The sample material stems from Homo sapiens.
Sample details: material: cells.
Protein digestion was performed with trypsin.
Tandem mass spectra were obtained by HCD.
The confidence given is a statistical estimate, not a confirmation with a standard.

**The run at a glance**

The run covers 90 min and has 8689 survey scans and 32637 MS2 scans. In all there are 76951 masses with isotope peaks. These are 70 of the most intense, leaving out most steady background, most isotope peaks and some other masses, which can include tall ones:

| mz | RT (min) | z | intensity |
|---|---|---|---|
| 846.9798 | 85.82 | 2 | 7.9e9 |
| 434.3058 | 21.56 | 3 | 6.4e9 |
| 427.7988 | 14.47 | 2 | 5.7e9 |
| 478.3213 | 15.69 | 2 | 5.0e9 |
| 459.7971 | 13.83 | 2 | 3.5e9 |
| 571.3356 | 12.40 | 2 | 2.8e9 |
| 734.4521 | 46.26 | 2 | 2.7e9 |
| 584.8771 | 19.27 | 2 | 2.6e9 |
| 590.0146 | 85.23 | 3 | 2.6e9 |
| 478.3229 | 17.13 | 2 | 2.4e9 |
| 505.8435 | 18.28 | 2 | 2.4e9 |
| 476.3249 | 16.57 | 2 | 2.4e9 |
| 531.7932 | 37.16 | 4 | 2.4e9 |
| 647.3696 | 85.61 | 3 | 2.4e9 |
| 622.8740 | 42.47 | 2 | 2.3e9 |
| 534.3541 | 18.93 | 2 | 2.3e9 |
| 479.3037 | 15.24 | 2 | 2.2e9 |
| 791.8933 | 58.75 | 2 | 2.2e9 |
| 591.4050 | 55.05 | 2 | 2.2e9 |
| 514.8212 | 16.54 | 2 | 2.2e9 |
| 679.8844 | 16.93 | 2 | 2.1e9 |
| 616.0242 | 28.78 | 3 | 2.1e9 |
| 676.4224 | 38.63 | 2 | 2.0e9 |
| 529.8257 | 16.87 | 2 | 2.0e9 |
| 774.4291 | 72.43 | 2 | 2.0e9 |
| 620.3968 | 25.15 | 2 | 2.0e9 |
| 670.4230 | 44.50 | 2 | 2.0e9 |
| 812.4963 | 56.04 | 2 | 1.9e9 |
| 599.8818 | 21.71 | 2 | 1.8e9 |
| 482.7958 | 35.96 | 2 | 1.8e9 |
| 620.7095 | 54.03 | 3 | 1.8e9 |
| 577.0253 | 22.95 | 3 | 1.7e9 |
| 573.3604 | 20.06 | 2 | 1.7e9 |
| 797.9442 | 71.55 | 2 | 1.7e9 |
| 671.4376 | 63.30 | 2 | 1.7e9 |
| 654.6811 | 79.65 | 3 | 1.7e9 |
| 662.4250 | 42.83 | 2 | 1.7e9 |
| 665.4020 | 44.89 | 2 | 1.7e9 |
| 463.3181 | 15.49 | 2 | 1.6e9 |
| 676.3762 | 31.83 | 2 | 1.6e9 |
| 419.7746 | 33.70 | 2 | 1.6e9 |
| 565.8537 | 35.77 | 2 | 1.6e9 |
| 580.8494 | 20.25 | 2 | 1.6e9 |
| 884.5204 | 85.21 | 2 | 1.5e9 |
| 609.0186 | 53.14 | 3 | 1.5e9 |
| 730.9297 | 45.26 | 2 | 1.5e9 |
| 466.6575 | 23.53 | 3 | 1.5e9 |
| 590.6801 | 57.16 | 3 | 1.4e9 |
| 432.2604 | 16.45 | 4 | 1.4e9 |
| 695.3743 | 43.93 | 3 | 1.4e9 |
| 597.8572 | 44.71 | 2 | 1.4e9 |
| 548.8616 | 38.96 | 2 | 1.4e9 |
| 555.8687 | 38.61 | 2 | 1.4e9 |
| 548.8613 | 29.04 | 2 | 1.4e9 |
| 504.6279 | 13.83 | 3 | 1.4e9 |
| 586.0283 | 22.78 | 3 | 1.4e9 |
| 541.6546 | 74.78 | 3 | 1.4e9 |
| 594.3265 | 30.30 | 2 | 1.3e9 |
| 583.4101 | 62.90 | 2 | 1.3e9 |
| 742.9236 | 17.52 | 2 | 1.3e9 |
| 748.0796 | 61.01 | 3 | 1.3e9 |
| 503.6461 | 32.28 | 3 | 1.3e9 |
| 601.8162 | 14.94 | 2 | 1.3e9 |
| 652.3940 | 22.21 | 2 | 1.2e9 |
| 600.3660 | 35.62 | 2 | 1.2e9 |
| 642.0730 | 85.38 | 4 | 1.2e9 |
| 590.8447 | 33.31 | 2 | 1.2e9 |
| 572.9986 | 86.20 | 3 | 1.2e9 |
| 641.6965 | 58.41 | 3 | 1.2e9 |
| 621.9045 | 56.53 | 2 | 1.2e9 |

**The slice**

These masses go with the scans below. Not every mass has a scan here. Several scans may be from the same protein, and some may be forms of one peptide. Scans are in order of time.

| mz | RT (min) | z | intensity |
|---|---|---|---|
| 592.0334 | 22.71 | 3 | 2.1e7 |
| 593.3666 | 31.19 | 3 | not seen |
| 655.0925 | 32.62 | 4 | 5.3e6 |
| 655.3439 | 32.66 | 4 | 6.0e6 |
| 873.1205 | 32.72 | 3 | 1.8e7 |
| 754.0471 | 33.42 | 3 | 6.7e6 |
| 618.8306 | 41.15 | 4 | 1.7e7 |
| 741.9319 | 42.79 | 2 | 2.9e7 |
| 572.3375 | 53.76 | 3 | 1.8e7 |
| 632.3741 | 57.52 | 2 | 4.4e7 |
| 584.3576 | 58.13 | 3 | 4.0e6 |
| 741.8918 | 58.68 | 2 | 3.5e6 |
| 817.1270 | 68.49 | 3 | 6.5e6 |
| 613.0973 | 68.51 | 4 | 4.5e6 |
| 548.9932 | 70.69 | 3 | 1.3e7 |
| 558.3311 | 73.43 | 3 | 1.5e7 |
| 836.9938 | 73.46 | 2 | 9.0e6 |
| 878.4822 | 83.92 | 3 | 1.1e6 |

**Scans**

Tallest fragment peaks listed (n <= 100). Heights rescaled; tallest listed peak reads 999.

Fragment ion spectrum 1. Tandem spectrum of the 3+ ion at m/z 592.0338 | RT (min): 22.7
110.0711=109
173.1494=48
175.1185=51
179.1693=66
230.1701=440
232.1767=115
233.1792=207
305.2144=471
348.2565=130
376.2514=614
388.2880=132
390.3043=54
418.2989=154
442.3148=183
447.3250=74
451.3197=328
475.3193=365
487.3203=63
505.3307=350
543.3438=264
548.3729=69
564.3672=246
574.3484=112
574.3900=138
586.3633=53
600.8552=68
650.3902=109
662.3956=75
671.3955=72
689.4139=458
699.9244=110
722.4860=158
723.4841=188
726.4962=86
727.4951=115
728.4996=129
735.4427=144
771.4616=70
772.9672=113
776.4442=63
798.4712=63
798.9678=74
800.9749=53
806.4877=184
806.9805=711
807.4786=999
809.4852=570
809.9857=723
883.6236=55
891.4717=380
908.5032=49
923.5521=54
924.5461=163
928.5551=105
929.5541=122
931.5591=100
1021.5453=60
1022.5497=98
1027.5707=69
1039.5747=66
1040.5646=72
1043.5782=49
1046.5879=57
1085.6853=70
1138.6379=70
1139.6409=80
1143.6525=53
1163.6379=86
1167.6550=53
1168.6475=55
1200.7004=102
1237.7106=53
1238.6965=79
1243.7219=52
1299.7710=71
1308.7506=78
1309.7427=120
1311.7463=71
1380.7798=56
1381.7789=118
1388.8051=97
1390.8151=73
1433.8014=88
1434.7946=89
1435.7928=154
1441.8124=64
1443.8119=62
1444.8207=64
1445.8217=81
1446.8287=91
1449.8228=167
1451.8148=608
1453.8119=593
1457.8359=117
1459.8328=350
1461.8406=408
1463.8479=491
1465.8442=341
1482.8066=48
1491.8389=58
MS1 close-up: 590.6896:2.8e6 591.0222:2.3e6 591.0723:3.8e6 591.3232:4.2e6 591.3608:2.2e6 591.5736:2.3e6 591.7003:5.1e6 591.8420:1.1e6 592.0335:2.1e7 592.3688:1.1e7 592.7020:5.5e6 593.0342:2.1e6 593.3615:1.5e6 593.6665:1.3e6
Peak assignments:
* 451.32 = y1
* 883.62 = y2
* 442.31 = y2^2+
* 1085.69 = y4
* 543.34 = y4^2+
* 1200.70 = y5
* 600.86 = y5^2+
* 1299.77 = y6
* 650.39 = y6^2+
* 699.92 = y7^2+
* 376.25 = b1
* 475.32 = b2
* 574.39 = b3
* 689.41 = b4
* 776.44 = b5
* 891.47 = b6
* 662.40 = b7^2+
* 671.40 = b4-H2O
* 348.26 = a1
* 447.33 = a2
* 586.36 = p-NH3^3+
* 305.21 = intact tag
Matches:
  (tmtpro)-AVVDSDK(tmtpro)K(tmtpro) 99%
From: Probable ATP-dependent RNA helicase DDX46 (DDX46, Q7L014)

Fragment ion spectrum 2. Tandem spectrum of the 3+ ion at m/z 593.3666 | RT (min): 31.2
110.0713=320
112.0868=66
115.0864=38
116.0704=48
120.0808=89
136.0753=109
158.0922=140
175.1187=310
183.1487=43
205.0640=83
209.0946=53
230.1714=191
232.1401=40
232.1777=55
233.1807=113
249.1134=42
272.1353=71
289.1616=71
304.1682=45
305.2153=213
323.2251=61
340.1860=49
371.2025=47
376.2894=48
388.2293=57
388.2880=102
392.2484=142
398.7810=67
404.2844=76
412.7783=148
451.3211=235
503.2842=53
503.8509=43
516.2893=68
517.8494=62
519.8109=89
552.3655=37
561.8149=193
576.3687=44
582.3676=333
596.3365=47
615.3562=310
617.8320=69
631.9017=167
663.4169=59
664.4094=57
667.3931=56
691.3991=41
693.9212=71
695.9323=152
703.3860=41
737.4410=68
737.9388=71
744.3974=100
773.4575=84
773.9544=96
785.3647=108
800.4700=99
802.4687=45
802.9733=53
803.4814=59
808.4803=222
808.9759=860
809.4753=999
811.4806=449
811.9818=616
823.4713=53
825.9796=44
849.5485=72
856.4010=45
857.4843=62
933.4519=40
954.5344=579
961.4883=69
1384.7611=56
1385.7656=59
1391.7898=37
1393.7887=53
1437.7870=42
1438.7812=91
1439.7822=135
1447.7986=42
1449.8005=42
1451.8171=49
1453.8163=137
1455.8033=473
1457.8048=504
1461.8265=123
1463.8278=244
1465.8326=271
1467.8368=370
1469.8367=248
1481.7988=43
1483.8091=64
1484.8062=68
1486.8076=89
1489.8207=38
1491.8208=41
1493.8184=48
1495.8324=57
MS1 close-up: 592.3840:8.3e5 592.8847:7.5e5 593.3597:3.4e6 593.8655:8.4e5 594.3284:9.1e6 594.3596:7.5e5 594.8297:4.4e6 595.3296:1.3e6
Peak assignments:
* 175.12 = y1
* 232.14 = y2
* 289.16 = y3
* 388.23 = y4
* 516.29 = y5
* 615.36 = y6
* 744.40 = y7
* 857.48 = y8
* 954.53 = y9
* 693.92 = y10^2+
* 392.25 = b1
* 412.78 = b2^2+
* 517.85 = b4^2+
* 582.37 = b5^2+
* 631.90 = b6^2+
* 695.93 = b7^2+
* 158.09 = y1-NH3
* 272.14 = y3-NH3
* 371.20 = y4-NH3
* 340.19 = internal PIE
* 112.09 = imm(R-NH3)
* 305.22 = intact tag
Matches:
  (tmtpro)-SK(tmtpro)PIEVQVGGR 99%
From: Probable ATP-dependent RNA helicase DDX46 (DDX46, Q7L014)

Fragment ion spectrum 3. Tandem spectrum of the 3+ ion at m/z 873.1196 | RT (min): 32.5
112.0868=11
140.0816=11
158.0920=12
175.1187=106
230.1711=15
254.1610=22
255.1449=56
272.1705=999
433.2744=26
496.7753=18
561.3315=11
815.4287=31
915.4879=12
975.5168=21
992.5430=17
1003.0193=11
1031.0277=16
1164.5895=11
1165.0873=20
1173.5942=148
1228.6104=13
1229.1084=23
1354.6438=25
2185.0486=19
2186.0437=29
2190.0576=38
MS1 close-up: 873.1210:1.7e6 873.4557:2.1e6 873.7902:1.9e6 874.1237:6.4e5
Peak assignments:
* 175.12 = y1
* 272.17 = y2
* 433.27 = b1
* 561.33 = b2
* 992.54 = b6
* 496.78 = b6^2+
* 815.43 = b13^2+
* 915.49 = b15^2+
* 1031.03 = b18^2+
* 1173.59 = b21^2+
* 158.09 = y1-NH3
* 254.16 = y2-H2O
* 255.14 = y2-NH3
* 975.52 = b6-NH3
* 1164.59 = b21-H2O^2+
* 1165.09 = b21-NH3^2+
* 112.09 = imm(R-NH3)
Matches:
  (tmtpro)-QQTSSRPPASVGELSSSGLGDPR 90%
From: Zinc finger CCCH domain-containing protein 4 (ZC3H4, Q9UPT8)

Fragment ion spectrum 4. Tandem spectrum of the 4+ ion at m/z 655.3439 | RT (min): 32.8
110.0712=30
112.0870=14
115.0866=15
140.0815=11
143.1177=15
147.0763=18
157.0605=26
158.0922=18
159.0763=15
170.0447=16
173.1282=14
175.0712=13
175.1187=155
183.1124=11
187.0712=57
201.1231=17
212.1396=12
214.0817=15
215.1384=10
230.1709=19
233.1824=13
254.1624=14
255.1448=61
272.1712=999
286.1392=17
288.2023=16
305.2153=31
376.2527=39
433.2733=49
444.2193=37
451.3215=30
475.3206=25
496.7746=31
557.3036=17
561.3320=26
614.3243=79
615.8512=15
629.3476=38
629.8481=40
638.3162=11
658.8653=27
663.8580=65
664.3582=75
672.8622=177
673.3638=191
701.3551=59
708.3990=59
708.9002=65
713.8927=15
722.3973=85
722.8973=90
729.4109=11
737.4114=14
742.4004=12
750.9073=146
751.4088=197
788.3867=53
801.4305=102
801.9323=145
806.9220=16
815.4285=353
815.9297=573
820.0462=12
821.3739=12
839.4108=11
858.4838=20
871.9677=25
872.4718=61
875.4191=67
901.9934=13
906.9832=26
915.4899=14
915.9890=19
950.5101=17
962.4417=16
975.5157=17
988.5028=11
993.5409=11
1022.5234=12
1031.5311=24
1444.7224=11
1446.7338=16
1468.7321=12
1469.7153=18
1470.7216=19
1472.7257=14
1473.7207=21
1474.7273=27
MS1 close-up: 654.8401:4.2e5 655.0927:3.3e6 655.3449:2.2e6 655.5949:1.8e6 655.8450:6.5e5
Peak assignments:
* 175.12 = y1
* 272.17 = y2
* 444.22 = y4
* 557.30 = y5
* 614.32 = y6
* 701.36 = y7
* 788.39 = y8
* 875.42 = y9
* 988.50 = y10
* 433.27 = b1
* 561.33 = b2
* 496.77 = b6^2+
* 629.35 = b9^2+
* 672.86 = b10^2+
* 722.40 = b11^2+
* 750.91 = b12^2+
* 815.43 = b13^2+
* 871.97 = b14^2+
* 915.49 = b15^2+
* 158.09 = y1-NH3
* 254.16 = y2-H2O
* 255.14 = y2-NH3
* 975.52 = b6-NH3
* 663.86 = b10-H2O^2+
* 742.40 = b12-NH3^2+
* 806.92 = b13-NH3^2+
* 1022.52 = b18-NH3^2+
* 147.08 = internal SS-CO
* 157.06 = internal SS-H2O
* 159.08 = internal AS
* 173.13 = internal LS-CO
* 175.07 = internal SS
* 183.11 = internal LS-H2O
* 187.07 = internal GE
* 201.12 = internal LS
* 286.14 = internal VGE
* 112.09 = imm(R-NH3)
* 305.22 = intact tag
* 629.85 = b9^2+ M+1
* 664.36 = b10-H2O^2+ M+1
* 673.36 = b10^2+ M+1
* 722.90 = b11^2+ M+1
* 751.41 = b12^2+ M+1
* 815.93 = b13^2+ M+1
* 872.47 = b14^2+ M+1
* 915.99 = b15^2+ M+1
Matches:
  (tmtpro)-QQTSSRPPASVGELSSSGLGDPR selected as M+1 99%
From: Zinc finger CCCH domain-containing protein 4 (ZC3H4, Q9UPT8)

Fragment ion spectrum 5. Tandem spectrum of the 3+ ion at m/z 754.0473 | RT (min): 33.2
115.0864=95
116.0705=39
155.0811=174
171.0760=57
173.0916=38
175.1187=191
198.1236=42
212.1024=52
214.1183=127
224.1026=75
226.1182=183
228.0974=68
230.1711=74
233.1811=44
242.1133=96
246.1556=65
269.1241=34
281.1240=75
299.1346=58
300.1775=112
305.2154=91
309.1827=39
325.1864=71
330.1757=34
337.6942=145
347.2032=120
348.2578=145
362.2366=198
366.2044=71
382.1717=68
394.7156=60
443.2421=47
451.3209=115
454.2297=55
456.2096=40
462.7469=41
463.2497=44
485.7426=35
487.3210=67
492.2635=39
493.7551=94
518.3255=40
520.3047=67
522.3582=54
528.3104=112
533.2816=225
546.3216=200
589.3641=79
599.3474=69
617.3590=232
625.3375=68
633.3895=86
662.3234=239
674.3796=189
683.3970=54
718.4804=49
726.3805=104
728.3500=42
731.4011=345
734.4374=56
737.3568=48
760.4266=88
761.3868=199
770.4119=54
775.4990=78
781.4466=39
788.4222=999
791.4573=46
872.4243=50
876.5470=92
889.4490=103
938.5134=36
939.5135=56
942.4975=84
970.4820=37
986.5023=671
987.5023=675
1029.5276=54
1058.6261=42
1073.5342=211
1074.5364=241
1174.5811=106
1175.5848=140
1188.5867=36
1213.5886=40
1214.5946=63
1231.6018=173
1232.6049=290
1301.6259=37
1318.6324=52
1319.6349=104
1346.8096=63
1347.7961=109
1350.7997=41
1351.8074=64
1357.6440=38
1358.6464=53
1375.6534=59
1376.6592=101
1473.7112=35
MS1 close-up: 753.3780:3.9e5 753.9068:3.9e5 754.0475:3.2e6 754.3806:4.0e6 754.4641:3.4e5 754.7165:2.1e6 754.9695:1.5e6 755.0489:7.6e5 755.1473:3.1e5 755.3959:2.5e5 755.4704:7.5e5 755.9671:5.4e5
Peak assignments:
* 175.12 = y1
* 246.16 = y2
* 347.20 = y3
* 533.28 = y4
* 662.32 = y5
* 761.39 = y6
* 889.45 = y7
* 986.50 = y8
* 493.76 = y8^2+
* 1073.53 = y9
* 1174.58 = y10
* 1231.60 = y11
* 1318.63 = y12
* 1375.65 = y13
* 362.24 = b1
* 546.32 = b3
* 617.36 = b4
* 674.38 = b5
* 731.40 = b6
* 788.42 = b7
* 942.50 = b9
* 1029.53 = b10
* 330.18 = y3-NH3
* 872.42 = y7-NH3
* 1213.59 = y11-H2O
* 1357.64 = y13-H2O
* 1358.65 = y13-NH3
* 728.35 = y14-NH3^2+
* 528.31 = b3-H2O
* 599.35 = b4-H2O
* 770.41 = b7-H2O
* 518.33 = a3
* 589.36 = a4
* 760.43 = a7
* 155.08 = internal GP
* 173.09 = internal TA
* 198.12 = internal PQ-CO
* 212.10 = internal GGP
* 224.10 = internal PGS-H2O
* 226.12 = internal PQ
* 242.11 = internal PGS
* 269.12 = internal GGGP
* 299.13 = internal GPGS
* 325.19 = internal PQV
* 454.23 = internal PQVE
* 305.22 = intact tag
* 987.50 = y8 M+1
* 1074.54 = y9 M+1
* 1175.58 = y10 M+1
Matches:
  (tmtpro)-GPSAGGGPGSGTSPQVEWTAR 99%
From: Myosin-14 (MYH14, Q7Z406)

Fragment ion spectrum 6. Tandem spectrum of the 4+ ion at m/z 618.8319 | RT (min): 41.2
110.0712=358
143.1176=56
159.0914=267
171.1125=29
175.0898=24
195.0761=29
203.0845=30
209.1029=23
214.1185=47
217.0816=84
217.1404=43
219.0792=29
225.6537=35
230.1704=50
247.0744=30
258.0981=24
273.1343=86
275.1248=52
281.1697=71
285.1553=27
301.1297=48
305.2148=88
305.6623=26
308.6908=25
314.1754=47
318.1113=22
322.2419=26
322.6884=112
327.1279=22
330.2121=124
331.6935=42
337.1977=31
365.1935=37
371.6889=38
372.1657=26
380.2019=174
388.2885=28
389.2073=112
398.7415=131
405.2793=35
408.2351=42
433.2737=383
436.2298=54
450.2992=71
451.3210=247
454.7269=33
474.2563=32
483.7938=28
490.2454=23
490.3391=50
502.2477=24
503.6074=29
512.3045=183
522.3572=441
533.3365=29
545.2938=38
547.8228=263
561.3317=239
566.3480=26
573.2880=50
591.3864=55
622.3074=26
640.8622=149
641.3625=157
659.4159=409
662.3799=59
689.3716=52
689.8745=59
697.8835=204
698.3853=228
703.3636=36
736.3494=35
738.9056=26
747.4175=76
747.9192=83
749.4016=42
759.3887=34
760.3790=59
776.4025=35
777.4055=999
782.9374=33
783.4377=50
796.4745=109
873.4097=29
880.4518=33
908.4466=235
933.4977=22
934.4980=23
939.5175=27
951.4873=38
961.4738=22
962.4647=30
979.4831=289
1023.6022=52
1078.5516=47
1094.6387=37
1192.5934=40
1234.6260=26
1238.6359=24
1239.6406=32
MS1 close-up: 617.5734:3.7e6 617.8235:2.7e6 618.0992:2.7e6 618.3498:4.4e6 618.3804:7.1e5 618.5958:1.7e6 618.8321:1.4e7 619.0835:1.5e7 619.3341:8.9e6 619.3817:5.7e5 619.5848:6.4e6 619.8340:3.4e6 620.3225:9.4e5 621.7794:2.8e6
Peak assignments:
* 451.32 = y1
* 522.36 = y2
* 659.42 = y3
* 330.21 = y3^2+
* 796.47 = y4
* 398.74 = y4^2+
* 483.79 = y6^2+
* 1023.60 = y7
* 512.30 = y7^2+
* 1094.64 = y8
* 547.82 = y8^2+
* 640.86 = y9^2+
* 697.88 = y10^2+
* 747.42 = y11^2+
* 782.94 = y12^2+
* 433.27 = b1
* 561.33 = b2
* 662.38 = b3
* 777.41 = b4
* 908.45 = b5
* 979.48 = b6
* 1078.55 = b7
* 1192.59 = b8
* 689.37 = y10-NH3^2+
* 738.91 = y11-NH3^2+
* 759.39 = b4-H2O
* 760.38 = b4-NH3
* 961.47 = b6-H2O
* 962.46 = b6-NH3
* 405.28 = a1
* 533.34 = a2
* 880.45 = a5
* 951.49 = a6
* 143.12 = internal AV-CO
* 171.11 = internal AV
* 175.09 = internal MA-CO
* 203.08 = internal MA
* 209.10 = internal HA
* 214.12 = internal VN
* 217.08 = internal TD
* 219.08 = internal DM-CO
* 247.07 = internal DM
* 273.13 = internal NW-CO
* 275.12 = internal HH
* 285.16 = internal AVN
* 301.13 = internal NW
* 318.11 = internal DMA
* 365.19 = internal GGLH
* 372.17 = internal NWA
* 110.07 = imm(H)
* 159.09 = imm(W)
* 305.21 = intact tag
* 641.36 = y9^2+ M+1
* 689.87 = y10-NH3^2+ M+1
* 698.39 = y10^2+ M+1
* 747.92 = y11^2+ M+1
* 783.44 = y12^2+ M+1
Matches:
  (tmtpro)-QQTDMAVNWAGGLHHAK(tmtpro) 99%
From: Histone deacetylase 2 (HDAC2, Q92769)

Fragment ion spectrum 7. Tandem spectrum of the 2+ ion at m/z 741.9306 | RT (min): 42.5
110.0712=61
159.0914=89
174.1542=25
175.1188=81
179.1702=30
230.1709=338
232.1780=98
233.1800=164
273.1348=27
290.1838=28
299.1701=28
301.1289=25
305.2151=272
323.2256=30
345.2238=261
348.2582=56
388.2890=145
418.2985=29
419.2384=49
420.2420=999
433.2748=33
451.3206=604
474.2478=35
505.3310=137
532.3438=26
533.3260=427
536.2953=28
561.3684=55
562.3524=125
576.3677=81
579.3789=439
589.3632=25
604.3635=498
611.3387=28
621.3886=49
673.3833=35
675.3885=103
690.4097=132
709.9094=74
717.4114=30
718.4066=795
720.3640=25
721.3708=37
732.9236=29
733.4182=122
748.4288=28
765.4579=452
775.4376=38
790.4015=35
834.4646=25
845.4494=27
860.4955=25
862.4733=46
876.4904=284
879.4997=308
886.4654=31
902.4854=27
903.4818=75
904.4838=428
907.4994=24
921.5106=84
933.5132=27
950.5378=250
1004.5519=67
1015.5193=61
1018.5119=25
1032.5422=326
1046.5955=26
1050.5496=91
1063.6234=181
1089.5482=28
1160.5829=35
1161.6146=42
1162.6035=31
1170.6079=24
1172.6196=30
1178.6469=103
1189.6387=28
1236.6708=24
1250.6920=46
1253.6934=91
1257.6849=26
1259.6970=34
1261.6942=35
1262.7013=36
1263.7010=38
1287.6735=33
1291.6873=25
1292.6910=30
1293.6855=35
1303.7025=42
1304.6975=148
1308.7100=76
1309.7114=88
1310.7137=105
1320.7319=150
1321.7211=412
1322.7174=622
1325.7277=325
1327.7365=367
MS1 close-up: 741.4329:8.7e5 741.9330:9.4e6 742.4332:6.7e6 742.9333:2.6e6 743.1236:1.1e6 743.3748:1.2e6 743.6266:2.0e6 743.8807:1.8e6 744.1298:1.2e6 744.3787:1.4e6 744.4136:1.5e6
Peak assignments:
* 451.32 = y1
* 579.38 = y2
* 765.46 = y3
* 879.50 = y4
* 950.54 = y5
* 1063.62 = y6
* 420.24 = b1
* 533.33 = b2
* 604.36 = b3
* 718.41 = b4
* 904.48 = b5
* 1032.54 = b6
* 561.37 = y2-H2O
* 562.35 = y2-NH3
* 748.43 = y3-NH3
* 862.47 = y4-NH3
* 933.51 = y5-NH3
* 1046.60 = y6-NH3
* 1015.52 = b6-NH3
* 505.33 = a2
* 576.37 = a3
* 690.41 = a4
* 876.49 = a5
* 1004.55 = a6
* 732.92 = p-H2O^2+
* 733.42 = p-NH3^2+
* 273.13 = internal NW-CO
* 299.17 = internal IAN
* 301.13 = internal NW
* 159.09 = imm(W)
* 305.22 = intact tag
Matches:
  (tmtpro)-DIANWQK(tmtpro) 99%
From: Pre-mRNA-processing factor 6 (PRPF6, O94906)

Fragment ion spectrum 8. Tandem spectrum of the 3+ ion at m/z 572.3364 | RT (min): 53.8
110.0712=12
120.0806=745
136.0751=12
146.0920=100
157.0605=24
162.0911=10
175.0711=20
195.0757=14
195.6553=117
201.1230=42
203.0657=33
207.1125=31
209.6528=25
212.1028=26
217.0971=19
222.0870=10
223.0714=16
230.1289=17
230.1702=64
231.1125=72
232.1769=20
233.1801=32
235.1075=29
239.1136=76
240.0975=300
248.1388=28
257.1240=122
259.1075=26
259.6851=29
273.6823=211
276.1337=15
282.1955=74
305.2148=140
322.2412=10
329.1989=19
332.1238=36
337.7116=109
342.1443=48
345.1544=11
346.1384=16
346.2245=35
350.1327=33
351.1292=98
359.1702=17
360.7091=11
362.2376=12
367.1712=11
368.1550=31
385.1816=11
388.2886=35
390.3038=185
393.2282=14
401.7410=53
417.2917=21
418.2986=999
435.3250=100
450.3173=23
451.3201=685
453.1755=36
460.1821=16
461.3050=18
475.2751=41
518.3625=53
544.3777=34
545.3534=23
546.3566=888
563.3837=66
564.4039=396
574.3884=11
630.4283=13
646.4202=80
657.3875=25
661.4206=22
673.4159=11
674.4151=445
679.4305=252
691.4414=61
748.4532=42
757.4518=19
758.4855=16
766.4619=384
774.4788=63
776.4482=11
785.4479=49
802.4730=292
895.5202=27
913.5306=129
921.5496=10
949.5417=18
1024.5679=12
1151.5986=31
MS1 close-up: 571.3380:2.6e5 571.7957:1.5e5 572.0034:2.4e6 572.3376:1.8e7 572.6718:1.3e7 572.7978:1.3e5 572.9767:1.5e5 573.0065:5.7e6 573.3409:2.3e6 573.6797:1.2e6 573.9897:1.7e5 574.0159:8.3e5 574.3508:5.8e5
Peak assignments:
* 451.32 = y1
* 564.40 = y2
* 679.43 = y3
* 766.46 = y4
* 913.53 = y5
* 418.30 = b1
* 546.36 = b2
* 674.42 = b3
* 802.47 = b4
* 949.54 = b5
* 1151.60 = b7
* 661.42 = y3-H2O
* 748.45 = y4-H2O
* 895.52 = y5-H2O
* 1024.57 = y6-NH3
* 657.39 = b3-NH3
* 785.45 = b4-NH3
* 390.30 = a1
* 518.36 = a2
* 646.42 = a3
* 774.48 = a4
* 921.55 = a5
* 175.07 = internal SD-CO
* 203.07 = internal SD
* 207.11 = internal FS-CO
* 217.10 = internal FS-H2O
* 235.11 = internal FS
* 248.14 = internal QF-CO
* 257.12 = internal QQ
* 276.13 = internal QF
* 332.12 = internal FSD-H2O
* 350.13 = internal FSD
* 385.18 = internal QQQ
* 120.08 = imm(F)
* 305.21 = intact tag
Matches:
  (tmtpro)-IQQQFSDLK(tmtpro) 99%
From: Pre-mRNA-processing factor 6 (PRPF6, O94906)

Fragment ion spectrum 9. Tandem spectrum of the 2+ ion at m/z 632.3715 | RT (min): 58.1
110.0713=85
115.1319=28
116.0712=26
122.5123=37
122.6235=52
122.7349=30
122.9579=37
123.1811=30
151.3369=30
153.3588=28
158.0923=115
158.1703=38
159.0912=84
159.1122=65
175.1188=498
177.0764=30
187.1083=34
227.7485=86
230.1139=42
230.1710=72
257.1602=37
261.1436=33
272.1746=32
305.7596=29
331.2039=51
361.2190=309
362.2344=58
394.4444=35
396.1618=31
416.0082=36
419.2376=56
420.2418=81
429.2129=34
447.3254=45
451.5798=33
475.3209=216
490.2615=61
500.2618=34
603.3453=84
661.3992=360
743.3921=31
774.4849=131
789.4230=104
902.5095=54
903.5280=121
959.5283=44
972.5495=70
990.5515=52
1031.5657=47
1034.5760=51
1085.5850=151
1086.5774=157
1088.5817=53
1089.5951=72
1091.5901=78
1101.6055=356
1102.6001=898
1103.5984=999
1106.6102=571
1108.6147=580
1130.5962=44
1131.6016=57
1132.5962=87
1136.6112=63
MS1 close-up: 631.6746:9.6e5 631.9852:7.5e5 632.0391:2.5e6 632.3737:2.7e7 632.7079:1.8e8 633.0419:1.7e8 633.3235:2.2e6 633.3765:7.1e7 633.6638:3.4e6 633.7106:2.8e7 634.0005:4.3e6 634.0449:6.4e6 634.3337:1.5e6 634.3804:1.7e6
Peak assignments:
* 175.12 = y1
* 361.22 = y3
* 490.26 = y4
* 603.35 = y5
* 789.42 = y6
* 902.51 = y7
* 362.23 = b1
* 475.32 = b2
* 661.40 = b3
* 774.48 = b4
* 903.53 = b5
* 990.55 = b6
* 158.09 = y1-NH3
* 257.16 = y2-NH3
* 972.55 = b6-H2O
* 447.33 = a2
* 429.21 = internal WLE
* 159.09 = imm(W)
Matches:
  (tmtpro)-GLWLESVR 99%
From: Pre-mRNA-processing factor 6 (PRPF6, O94906)

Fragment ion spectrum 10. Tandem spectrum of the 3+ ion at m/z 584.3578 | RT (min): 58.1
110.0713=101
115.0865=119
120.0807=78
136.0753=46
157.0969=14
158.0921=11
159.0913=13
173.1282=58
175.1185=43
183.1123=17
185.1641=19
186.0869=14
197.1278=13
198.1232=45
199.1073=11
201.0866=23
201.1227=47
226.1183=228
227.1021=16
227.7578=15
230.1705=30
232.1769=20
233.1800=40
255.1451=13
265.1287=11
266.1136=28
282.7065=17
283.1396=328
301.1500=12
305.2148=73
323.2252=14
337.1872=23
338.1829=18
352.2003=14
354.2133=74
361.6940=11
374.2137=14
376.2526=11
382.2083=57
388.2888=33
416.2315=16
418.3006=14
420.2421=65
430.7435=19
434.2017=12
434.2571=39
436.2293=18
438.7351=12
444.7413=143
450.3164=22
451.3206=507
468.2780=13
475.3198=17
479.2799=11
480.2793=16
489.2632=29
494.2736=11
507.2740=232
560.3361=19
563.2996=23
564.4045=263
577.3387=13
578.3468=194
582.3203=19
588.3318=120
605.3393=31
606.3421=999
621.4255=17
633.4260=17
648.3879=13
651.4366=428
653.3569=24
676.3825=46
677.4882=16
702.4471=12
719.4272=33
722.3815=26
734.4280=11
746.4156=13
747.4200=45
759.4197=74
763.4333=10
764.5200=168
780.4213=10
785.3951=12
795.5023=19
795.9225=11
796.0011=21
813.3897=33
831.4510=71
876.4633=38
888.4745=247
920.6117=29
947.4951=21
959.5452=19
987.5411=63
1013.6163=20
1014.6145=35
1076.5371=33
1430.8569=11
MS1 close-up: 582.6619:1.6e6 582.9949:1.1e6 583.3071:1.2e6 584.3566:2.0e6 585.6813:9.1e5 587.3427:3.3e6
Peak assignments:
* 451.32 = y1
* 564.40 = y2
* 282.71 = y2^2+
* 651.44 = y3
* 764.52 = y4
* 920.61 = y6
* 420.24 = b1
* 507.27 = b2
* 606.34 = b3
* 831.45 = b5
* 888.47 = b6
* 987.54 = b7
* 633.43 = y3-H2O
* 489.26 = b2-H2O
* 588.33 = b3-H2O
* 479.28 = a2
* 959.55 = a7
* 157.10 = internal GV
* 158.09 = internal QG-CO
* 173.13 = internal IS-CO
* 183.11 = internal IS-H2O
* 186.09 = internal QG
* 197.13 = internal VP
* 198.12 = internal PQ-CO
* 201.12 = internal IS
* 226.12 = internal PQ
* 283.14 = internal PQG
* 382.21 = internal VPQG
* 305.21 = intact tag
Matches:
  (tmtpro)-DSVPQGVISLK(tmtpro) 99%
From: Long-chain fatty acid transport protein 6 (SLC27A6, Q9Y2P4)

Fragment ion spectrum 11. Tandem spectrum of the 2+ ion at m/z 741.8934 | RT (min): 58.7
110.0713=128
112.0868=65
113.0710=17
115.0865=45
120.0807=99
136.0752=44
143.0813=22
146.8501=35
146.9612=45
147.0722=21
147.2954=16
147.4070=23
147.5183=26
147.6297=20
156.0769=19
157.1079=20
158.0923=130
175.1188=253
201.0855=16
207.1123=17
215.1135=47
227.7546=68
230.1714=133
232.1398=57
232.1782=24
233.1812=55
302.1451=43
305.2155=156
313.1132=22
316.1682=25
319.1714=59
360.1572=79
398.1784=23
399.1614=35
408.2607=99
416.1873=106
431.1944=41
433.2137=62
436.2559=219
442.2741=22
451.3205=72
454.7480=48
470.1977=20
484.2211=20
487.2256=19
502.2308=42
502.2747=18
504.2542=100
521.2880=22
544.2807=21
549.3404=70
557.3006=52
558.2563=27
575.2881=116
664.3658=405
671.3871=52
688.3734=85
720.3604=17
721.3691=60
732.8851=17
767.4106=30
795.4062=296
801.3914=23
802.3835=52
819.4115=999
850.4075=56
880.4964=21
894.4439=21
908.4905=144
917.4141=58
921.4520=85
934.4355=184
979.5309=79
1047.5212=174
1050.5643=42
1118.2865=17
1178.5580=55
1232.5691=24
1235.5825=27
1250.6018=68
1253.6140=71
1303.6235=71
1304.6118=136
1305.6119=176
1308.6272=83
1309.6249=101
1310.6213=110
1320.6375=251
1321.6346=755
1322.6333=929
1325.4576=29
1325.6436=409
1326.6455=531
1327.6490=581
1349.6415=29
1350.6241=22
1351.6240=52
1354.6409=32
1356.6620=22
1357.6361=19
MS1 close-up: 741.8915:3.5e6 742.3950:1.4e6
Peak assignments:
* 175.12 = y1
* 232.14 = y2
* 319.17 = y3
* 433.21 = y4
* 504.25 = y5
* 575.29 = y6
* 688.37 = y7
* 819.41 = y8
* 934.44 = y9
* 1047.52 = y10
* 436.26 = b1
* 549.34 = b2
* 664.37 = b3
* 795.41 = b4
* 908.49 = b5
* 979.53 = b6
* 1050.56 = b7
* 157.11 = y1-H2O
* 158.09 = y1-NH3
* 215.11 = y2-NH3
* 302.15 = y3-NH3
* 416.19 = y4-NH3
* 487.23 = y5-NH3
* 558.26 = y6-NH3
* 801.39 = y8-H2O
* 802.38 = y8-NH3
* 917.41 = y9-NH3
* 408.26 = a1
* 767.41 = a4
* 880.50 = a5
* 732.89 = p-H2O^2+
* 316.17 = internal MLA
* 360.16 = internal IDM
* 431.19 = internal DMLA
* 112.09 = imm(R-NH3)
* 305.22 = intact tag
Matches:
  (tmtpro)-MIDMLAANSGR 99%
From: Probable ATP-dependent RNA helicase DDX46 (DDX46, Q7L014)

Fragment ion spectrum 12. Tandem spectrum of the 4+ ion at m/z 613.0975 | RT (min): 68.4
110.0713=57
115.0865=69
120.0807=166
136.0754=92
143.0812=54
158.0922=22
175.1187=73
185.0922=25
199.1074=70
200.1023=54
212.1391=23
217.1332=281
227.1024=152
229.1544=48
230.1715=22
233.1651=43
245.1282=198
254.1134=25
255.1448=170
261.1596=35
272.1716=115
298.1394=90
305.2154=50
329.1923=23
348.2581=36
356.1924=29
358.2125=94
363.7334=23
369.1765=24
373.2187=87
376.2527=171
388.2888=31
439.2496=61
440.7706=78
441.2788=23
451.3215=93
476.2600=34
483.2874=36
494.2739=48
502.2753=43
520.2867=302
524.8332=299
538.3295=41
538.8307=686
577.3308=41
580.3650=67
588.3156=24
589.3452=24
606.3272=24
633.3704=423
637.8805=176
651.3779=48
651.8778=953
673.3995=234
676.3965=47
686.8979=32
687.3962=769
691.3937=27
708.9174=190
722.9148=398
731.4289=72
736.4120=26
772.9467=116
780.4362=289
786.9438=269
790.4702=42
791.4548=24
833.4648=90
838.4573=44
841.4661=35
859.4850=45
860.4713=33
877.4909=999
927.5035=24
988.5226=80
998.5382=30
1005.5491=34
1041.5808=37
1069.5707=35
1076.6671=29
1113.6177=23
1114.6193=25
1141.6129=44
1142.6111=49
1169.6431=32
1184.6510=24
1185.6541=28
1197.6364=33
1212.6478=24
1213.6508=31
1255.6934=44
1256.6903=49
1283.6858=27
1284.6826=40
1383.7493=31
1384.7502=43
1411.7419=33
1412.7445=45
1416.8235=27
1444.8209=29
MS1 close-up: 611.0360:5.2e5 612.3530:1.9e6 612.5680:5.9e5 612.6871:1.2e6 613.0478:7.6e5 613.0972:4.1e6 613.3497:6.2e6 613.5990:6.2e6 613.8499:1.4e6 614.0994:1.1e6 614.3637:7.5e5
Peak assignments:
* 175.12 = y1
* 272.17 = y2
* 373.22 = y3
* 520.29 = y4
* 633.37 = y5
* 780.44 = y6
* 877.49 = y7
* 439.25 = y7^2+
* 1005.55 = y8
* 376.25 = b1
* 363.73 = b4^2+
* 440.77 = b6^2+
* 538.83 = b8^2+
* 651.88 = b10^2+
* 687.40 = b11^2+
* 1444.82 = b12
* 722.91 = b12^2+
* 786.94 = b13^2+
* 158.09 = y1-NH3
* 255.14 = y2-NH3
* 356.19 = y3-NH3
* 502.28 = y4-H2O
* 859.49 = y7-H2O
* 860.47 = y7-NH3
* 988.52 = y8-NH3
* 494.27 = y8-H2O^2+
* 348.26 = a1
* 1416.82 = a12
* 115.09 = internal AA-CO
* 143.08 = internal AA
* 199.11 = internal TP
* 200.10 = internal AQ
* 217.13 = internal PF-CO
* 227.10 = internal PE
* 233.17 = internal FL-CO
* 245.13 = internal PF
* 261.16 = internal FL
* 298.14 = internal PEA
* 358.21 = internal PFL
* 369.18 = internal PEAA
* 606.33 = internal PFLFT
* 120.08 = imm(F)
* 305.22 = intact tag
Matches:
  (tmtpro)-APPRPGPVPEAAQPFLFTPR 99%
From: Myosin-14 (MYH14, Q7Z406)

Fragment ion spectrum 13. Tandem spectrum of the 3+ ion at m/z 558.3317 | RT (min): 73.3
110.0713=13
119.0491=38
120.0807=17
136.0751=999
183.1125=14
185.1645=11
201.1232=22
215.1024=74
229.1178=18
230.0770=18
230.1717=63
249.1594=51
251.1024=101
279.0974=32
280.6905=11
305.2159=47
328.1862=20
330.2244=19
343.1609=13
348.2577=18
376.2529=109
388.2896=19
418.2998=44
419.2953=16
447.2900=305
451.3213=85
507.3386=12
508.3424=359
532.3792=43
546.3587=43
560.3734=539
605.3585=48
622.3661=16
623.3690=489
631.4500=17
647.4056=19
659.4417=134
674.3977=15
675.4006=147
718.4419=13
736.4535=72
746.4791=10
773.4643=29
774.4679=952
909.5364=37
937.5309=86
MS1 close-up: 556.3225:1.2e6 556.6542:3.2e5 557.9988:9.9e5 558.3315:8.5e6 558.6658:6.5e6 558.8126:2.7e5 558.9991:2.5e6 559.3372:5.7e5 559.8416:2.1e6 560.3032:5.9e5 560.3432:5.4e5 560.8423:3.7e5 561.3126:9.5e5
Peak assignments:
* 451.32 = y1
* 508.34 = y2
* 623.37 = y3
* 736.45 = y4
* 376.25 = b1
* 447.29 = b2
* 560.37 = b3
* 659.44 = b4
* 774.47 = b5
* 937.53 = b6
* 605.36 = y3-H2O
* 718.44 = y4-H2O
* 348.26 = a1
* 419.30 = a2
* 532.38 = a3
* 631.45 = a4
* 746.48 = a5
* 909.54 = a6
* 201.12 = internal LD-CO
* 215.10 = internal VD
* 229.12 = internal LD
* 251.10 = internal DY-CO
* 279.10 = internal DY
* 328.19 = internal LVD
* 136.08 = imm(Y)
* 305.22 = intact tag
Matches:
  (tmtpro)-AALVDYLDGK(tmtpro) 99%
From: Superkiller complex protein 3 (SKIC3, Q6PGP7)

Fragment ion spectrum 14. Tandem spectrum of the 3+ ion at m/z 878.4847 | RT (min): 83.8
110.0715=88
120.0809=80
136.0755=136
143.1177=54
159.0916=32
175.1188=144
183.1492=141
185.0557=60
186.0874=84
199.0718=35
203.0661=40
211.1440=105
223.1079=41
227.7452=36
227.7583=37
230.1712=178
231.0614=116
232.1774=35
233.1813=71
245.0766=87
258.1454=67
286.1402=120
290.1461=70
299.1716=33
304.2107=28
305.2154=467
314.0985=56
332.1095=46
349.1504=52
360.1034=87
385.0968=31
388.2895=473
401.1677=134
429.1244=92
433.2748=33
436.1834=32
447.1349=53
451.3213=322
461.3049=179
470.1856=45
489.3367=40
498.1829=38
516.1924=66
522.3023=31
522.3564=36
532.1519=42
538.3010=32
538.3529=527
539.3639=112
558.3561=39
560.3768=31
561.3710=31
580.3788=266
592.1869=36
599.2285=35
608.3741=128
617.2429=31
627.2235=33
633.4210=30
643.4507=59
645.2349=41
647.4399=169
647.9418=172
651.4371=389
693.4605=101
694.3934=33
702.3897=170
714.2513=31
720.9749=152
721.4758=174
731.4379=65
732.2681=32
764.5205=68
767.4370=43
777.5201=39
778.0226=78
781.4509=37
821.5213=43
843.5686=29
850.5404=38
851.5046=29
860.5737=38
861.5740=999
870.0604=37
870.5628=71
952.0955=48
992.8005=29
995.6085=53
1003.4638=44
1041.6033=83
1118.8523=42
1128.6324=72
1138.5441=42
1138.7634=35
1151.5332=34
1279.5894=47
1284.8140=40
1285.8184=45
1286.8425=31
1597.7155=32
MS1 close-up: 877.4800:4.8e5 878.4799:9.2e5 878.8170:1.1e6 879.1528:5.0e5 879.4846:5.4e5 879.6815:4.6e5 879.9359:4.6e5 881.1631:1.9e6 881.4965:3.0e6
Peak assignments:
* 451.32 = y1
* 538.35 = y2
* 651.44 = y3
* 764.52 = y4
* 861.57 = y5
* 647.44 = y6^2+
* 720.97 = y7^2+
* 777.52 = y8^2+
* 870.06 = y10^2+
* 286.14 = b3
* 401.17 = b4
* 516.19 = b5
* 645.23 = b6
* 732.27 = b7
* 633.42 = y3-H2O
* 843.57 = y5-H2O
* 498.18 = b5-H2O
* 627.22 = b6-H2O
* 714.25 = b7-H2O
* 258.15 = a3
* 617.24 = a6
* 299.17 = internal GQI
* 314.10 = internal DES-H2O
* 332.11 = internal DES
* 349.15 = internal YGQ
* 360.10 = internal DDE
* 436.18 = internal SYGQ
* 447.13 = internal DDES
* 643.45 = internal K(tmtpro)PI
* 693.46 = internal IFK(tmtpro)
* 821.52 = internal QIFK(tmtpro)
* 120.08 = imm(F)
* 136.08 = imm(Y)
* 305.22 = intact tag
* 647.94 = y6^2+ M+1
* 721.48 = y7^2+ M+1
* 870.56 = y10^2+ M+1
Matches:
  DGIDDESYGQIFK(tmtpro)PIISK(tmtpro) 99%
From: Histone deacetylase 2 (HDAC2, Q92769)

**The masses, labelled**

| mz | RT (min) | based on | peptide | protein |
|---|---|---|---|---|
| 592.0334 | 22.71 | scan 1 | (tmtpro)-AVVDSDK(tmtpro)K(tmtpro) | DDX46 |
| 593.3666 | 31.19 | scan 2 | (tmtpro)-SK(tmtpro)PIEVQVGGR | DDX46 |
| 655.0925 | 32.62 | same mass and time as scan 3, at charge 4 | (tmtpro)-QQTSSRPPASVGELSSSGLGDPR | ZC3H4 |
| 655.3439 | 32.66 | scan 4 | (tmtpro)-QQTSSRPPASVGELSSSGLGDPR selected as M+1 | ZC3H4 |
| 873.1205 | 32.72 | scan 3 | (tmtpro)-QQTSSRPPASVGELSSSGLGDPR | ZC3H4 |
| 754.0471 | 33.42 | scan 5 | (tmtpro)-GPSAGGGPGSGTSPQVEWTAR | MYH14 |
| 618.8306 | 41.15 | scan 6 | (tmtpro)-QQTDMAVNWAGGLHHAK(tmtpro) | HDAC2 |
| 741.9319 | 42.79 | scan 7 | (tmtpro)-DIANWQK(tmtpro) | PRPF6 |
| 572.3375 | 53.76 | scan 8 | (tmtpro)-IQQQFSDLK(tmtpro) | PRPF6 |
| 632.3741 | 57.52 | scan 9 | (tmtpro)-GLWLESVR | PRPF6 |
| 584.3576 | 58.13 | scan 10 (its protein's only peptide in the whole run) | (tmtpro)-DSVPQGVISLK(tmtpro) | SLC27A6 (rests on one peptide) |
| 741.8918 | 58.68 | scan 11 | (tmtpro)-MIDMLAANSGR | DDX46 |
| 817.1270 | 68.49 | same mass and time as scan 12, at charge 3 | (tmtpro)-APPRPGPVPEAAQPFLFTPR | MYH14 |
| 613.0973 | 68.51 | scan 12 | (tmtpro)-APPRPGPVPEAAQPFLFTPR | MYH14 |
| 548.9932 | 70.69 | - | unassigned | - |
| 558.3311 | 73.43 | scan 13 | (tmtpro)-AALVDYLDGK(tmtpro) | SKIC3 |
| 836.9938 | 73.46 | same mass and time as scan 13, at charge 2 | (tmtpro)-AALVDYLDGK(tmtpro) | SKIC3 |
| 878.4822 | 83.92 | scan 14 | DGIDDESYGQIFK(tmtpro)PIISK(tmtpro) | HDAC2 |

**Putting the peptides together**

- Scans 1, 2 and 11: 3 peptides of Probable ATP-dependent RNA helicase DDX46 (DDX46, Q7L014). These scans cover residues 273-280, 506-516 and 576-586 of its 1031 residues.
- Scans 5 and 12: 2 peptides of Myosin-14 (MYH14, Q7Z406). These scans cover residues 13-53 of its 1995 residues.
- Scans 6 and 14: 2 peptides of Histone deacetylase 2 (HDAC2, Q92769). These scans cover residues 128-144 and 231-248 of its 488 residues.
- Scans 7, 8 and 9: 3 peptides of Pre-mRNA-processing factor 6 (PRPF6, O94906). These scans cover residues 138-146, 778-785 and 918-924 of its 941 residues.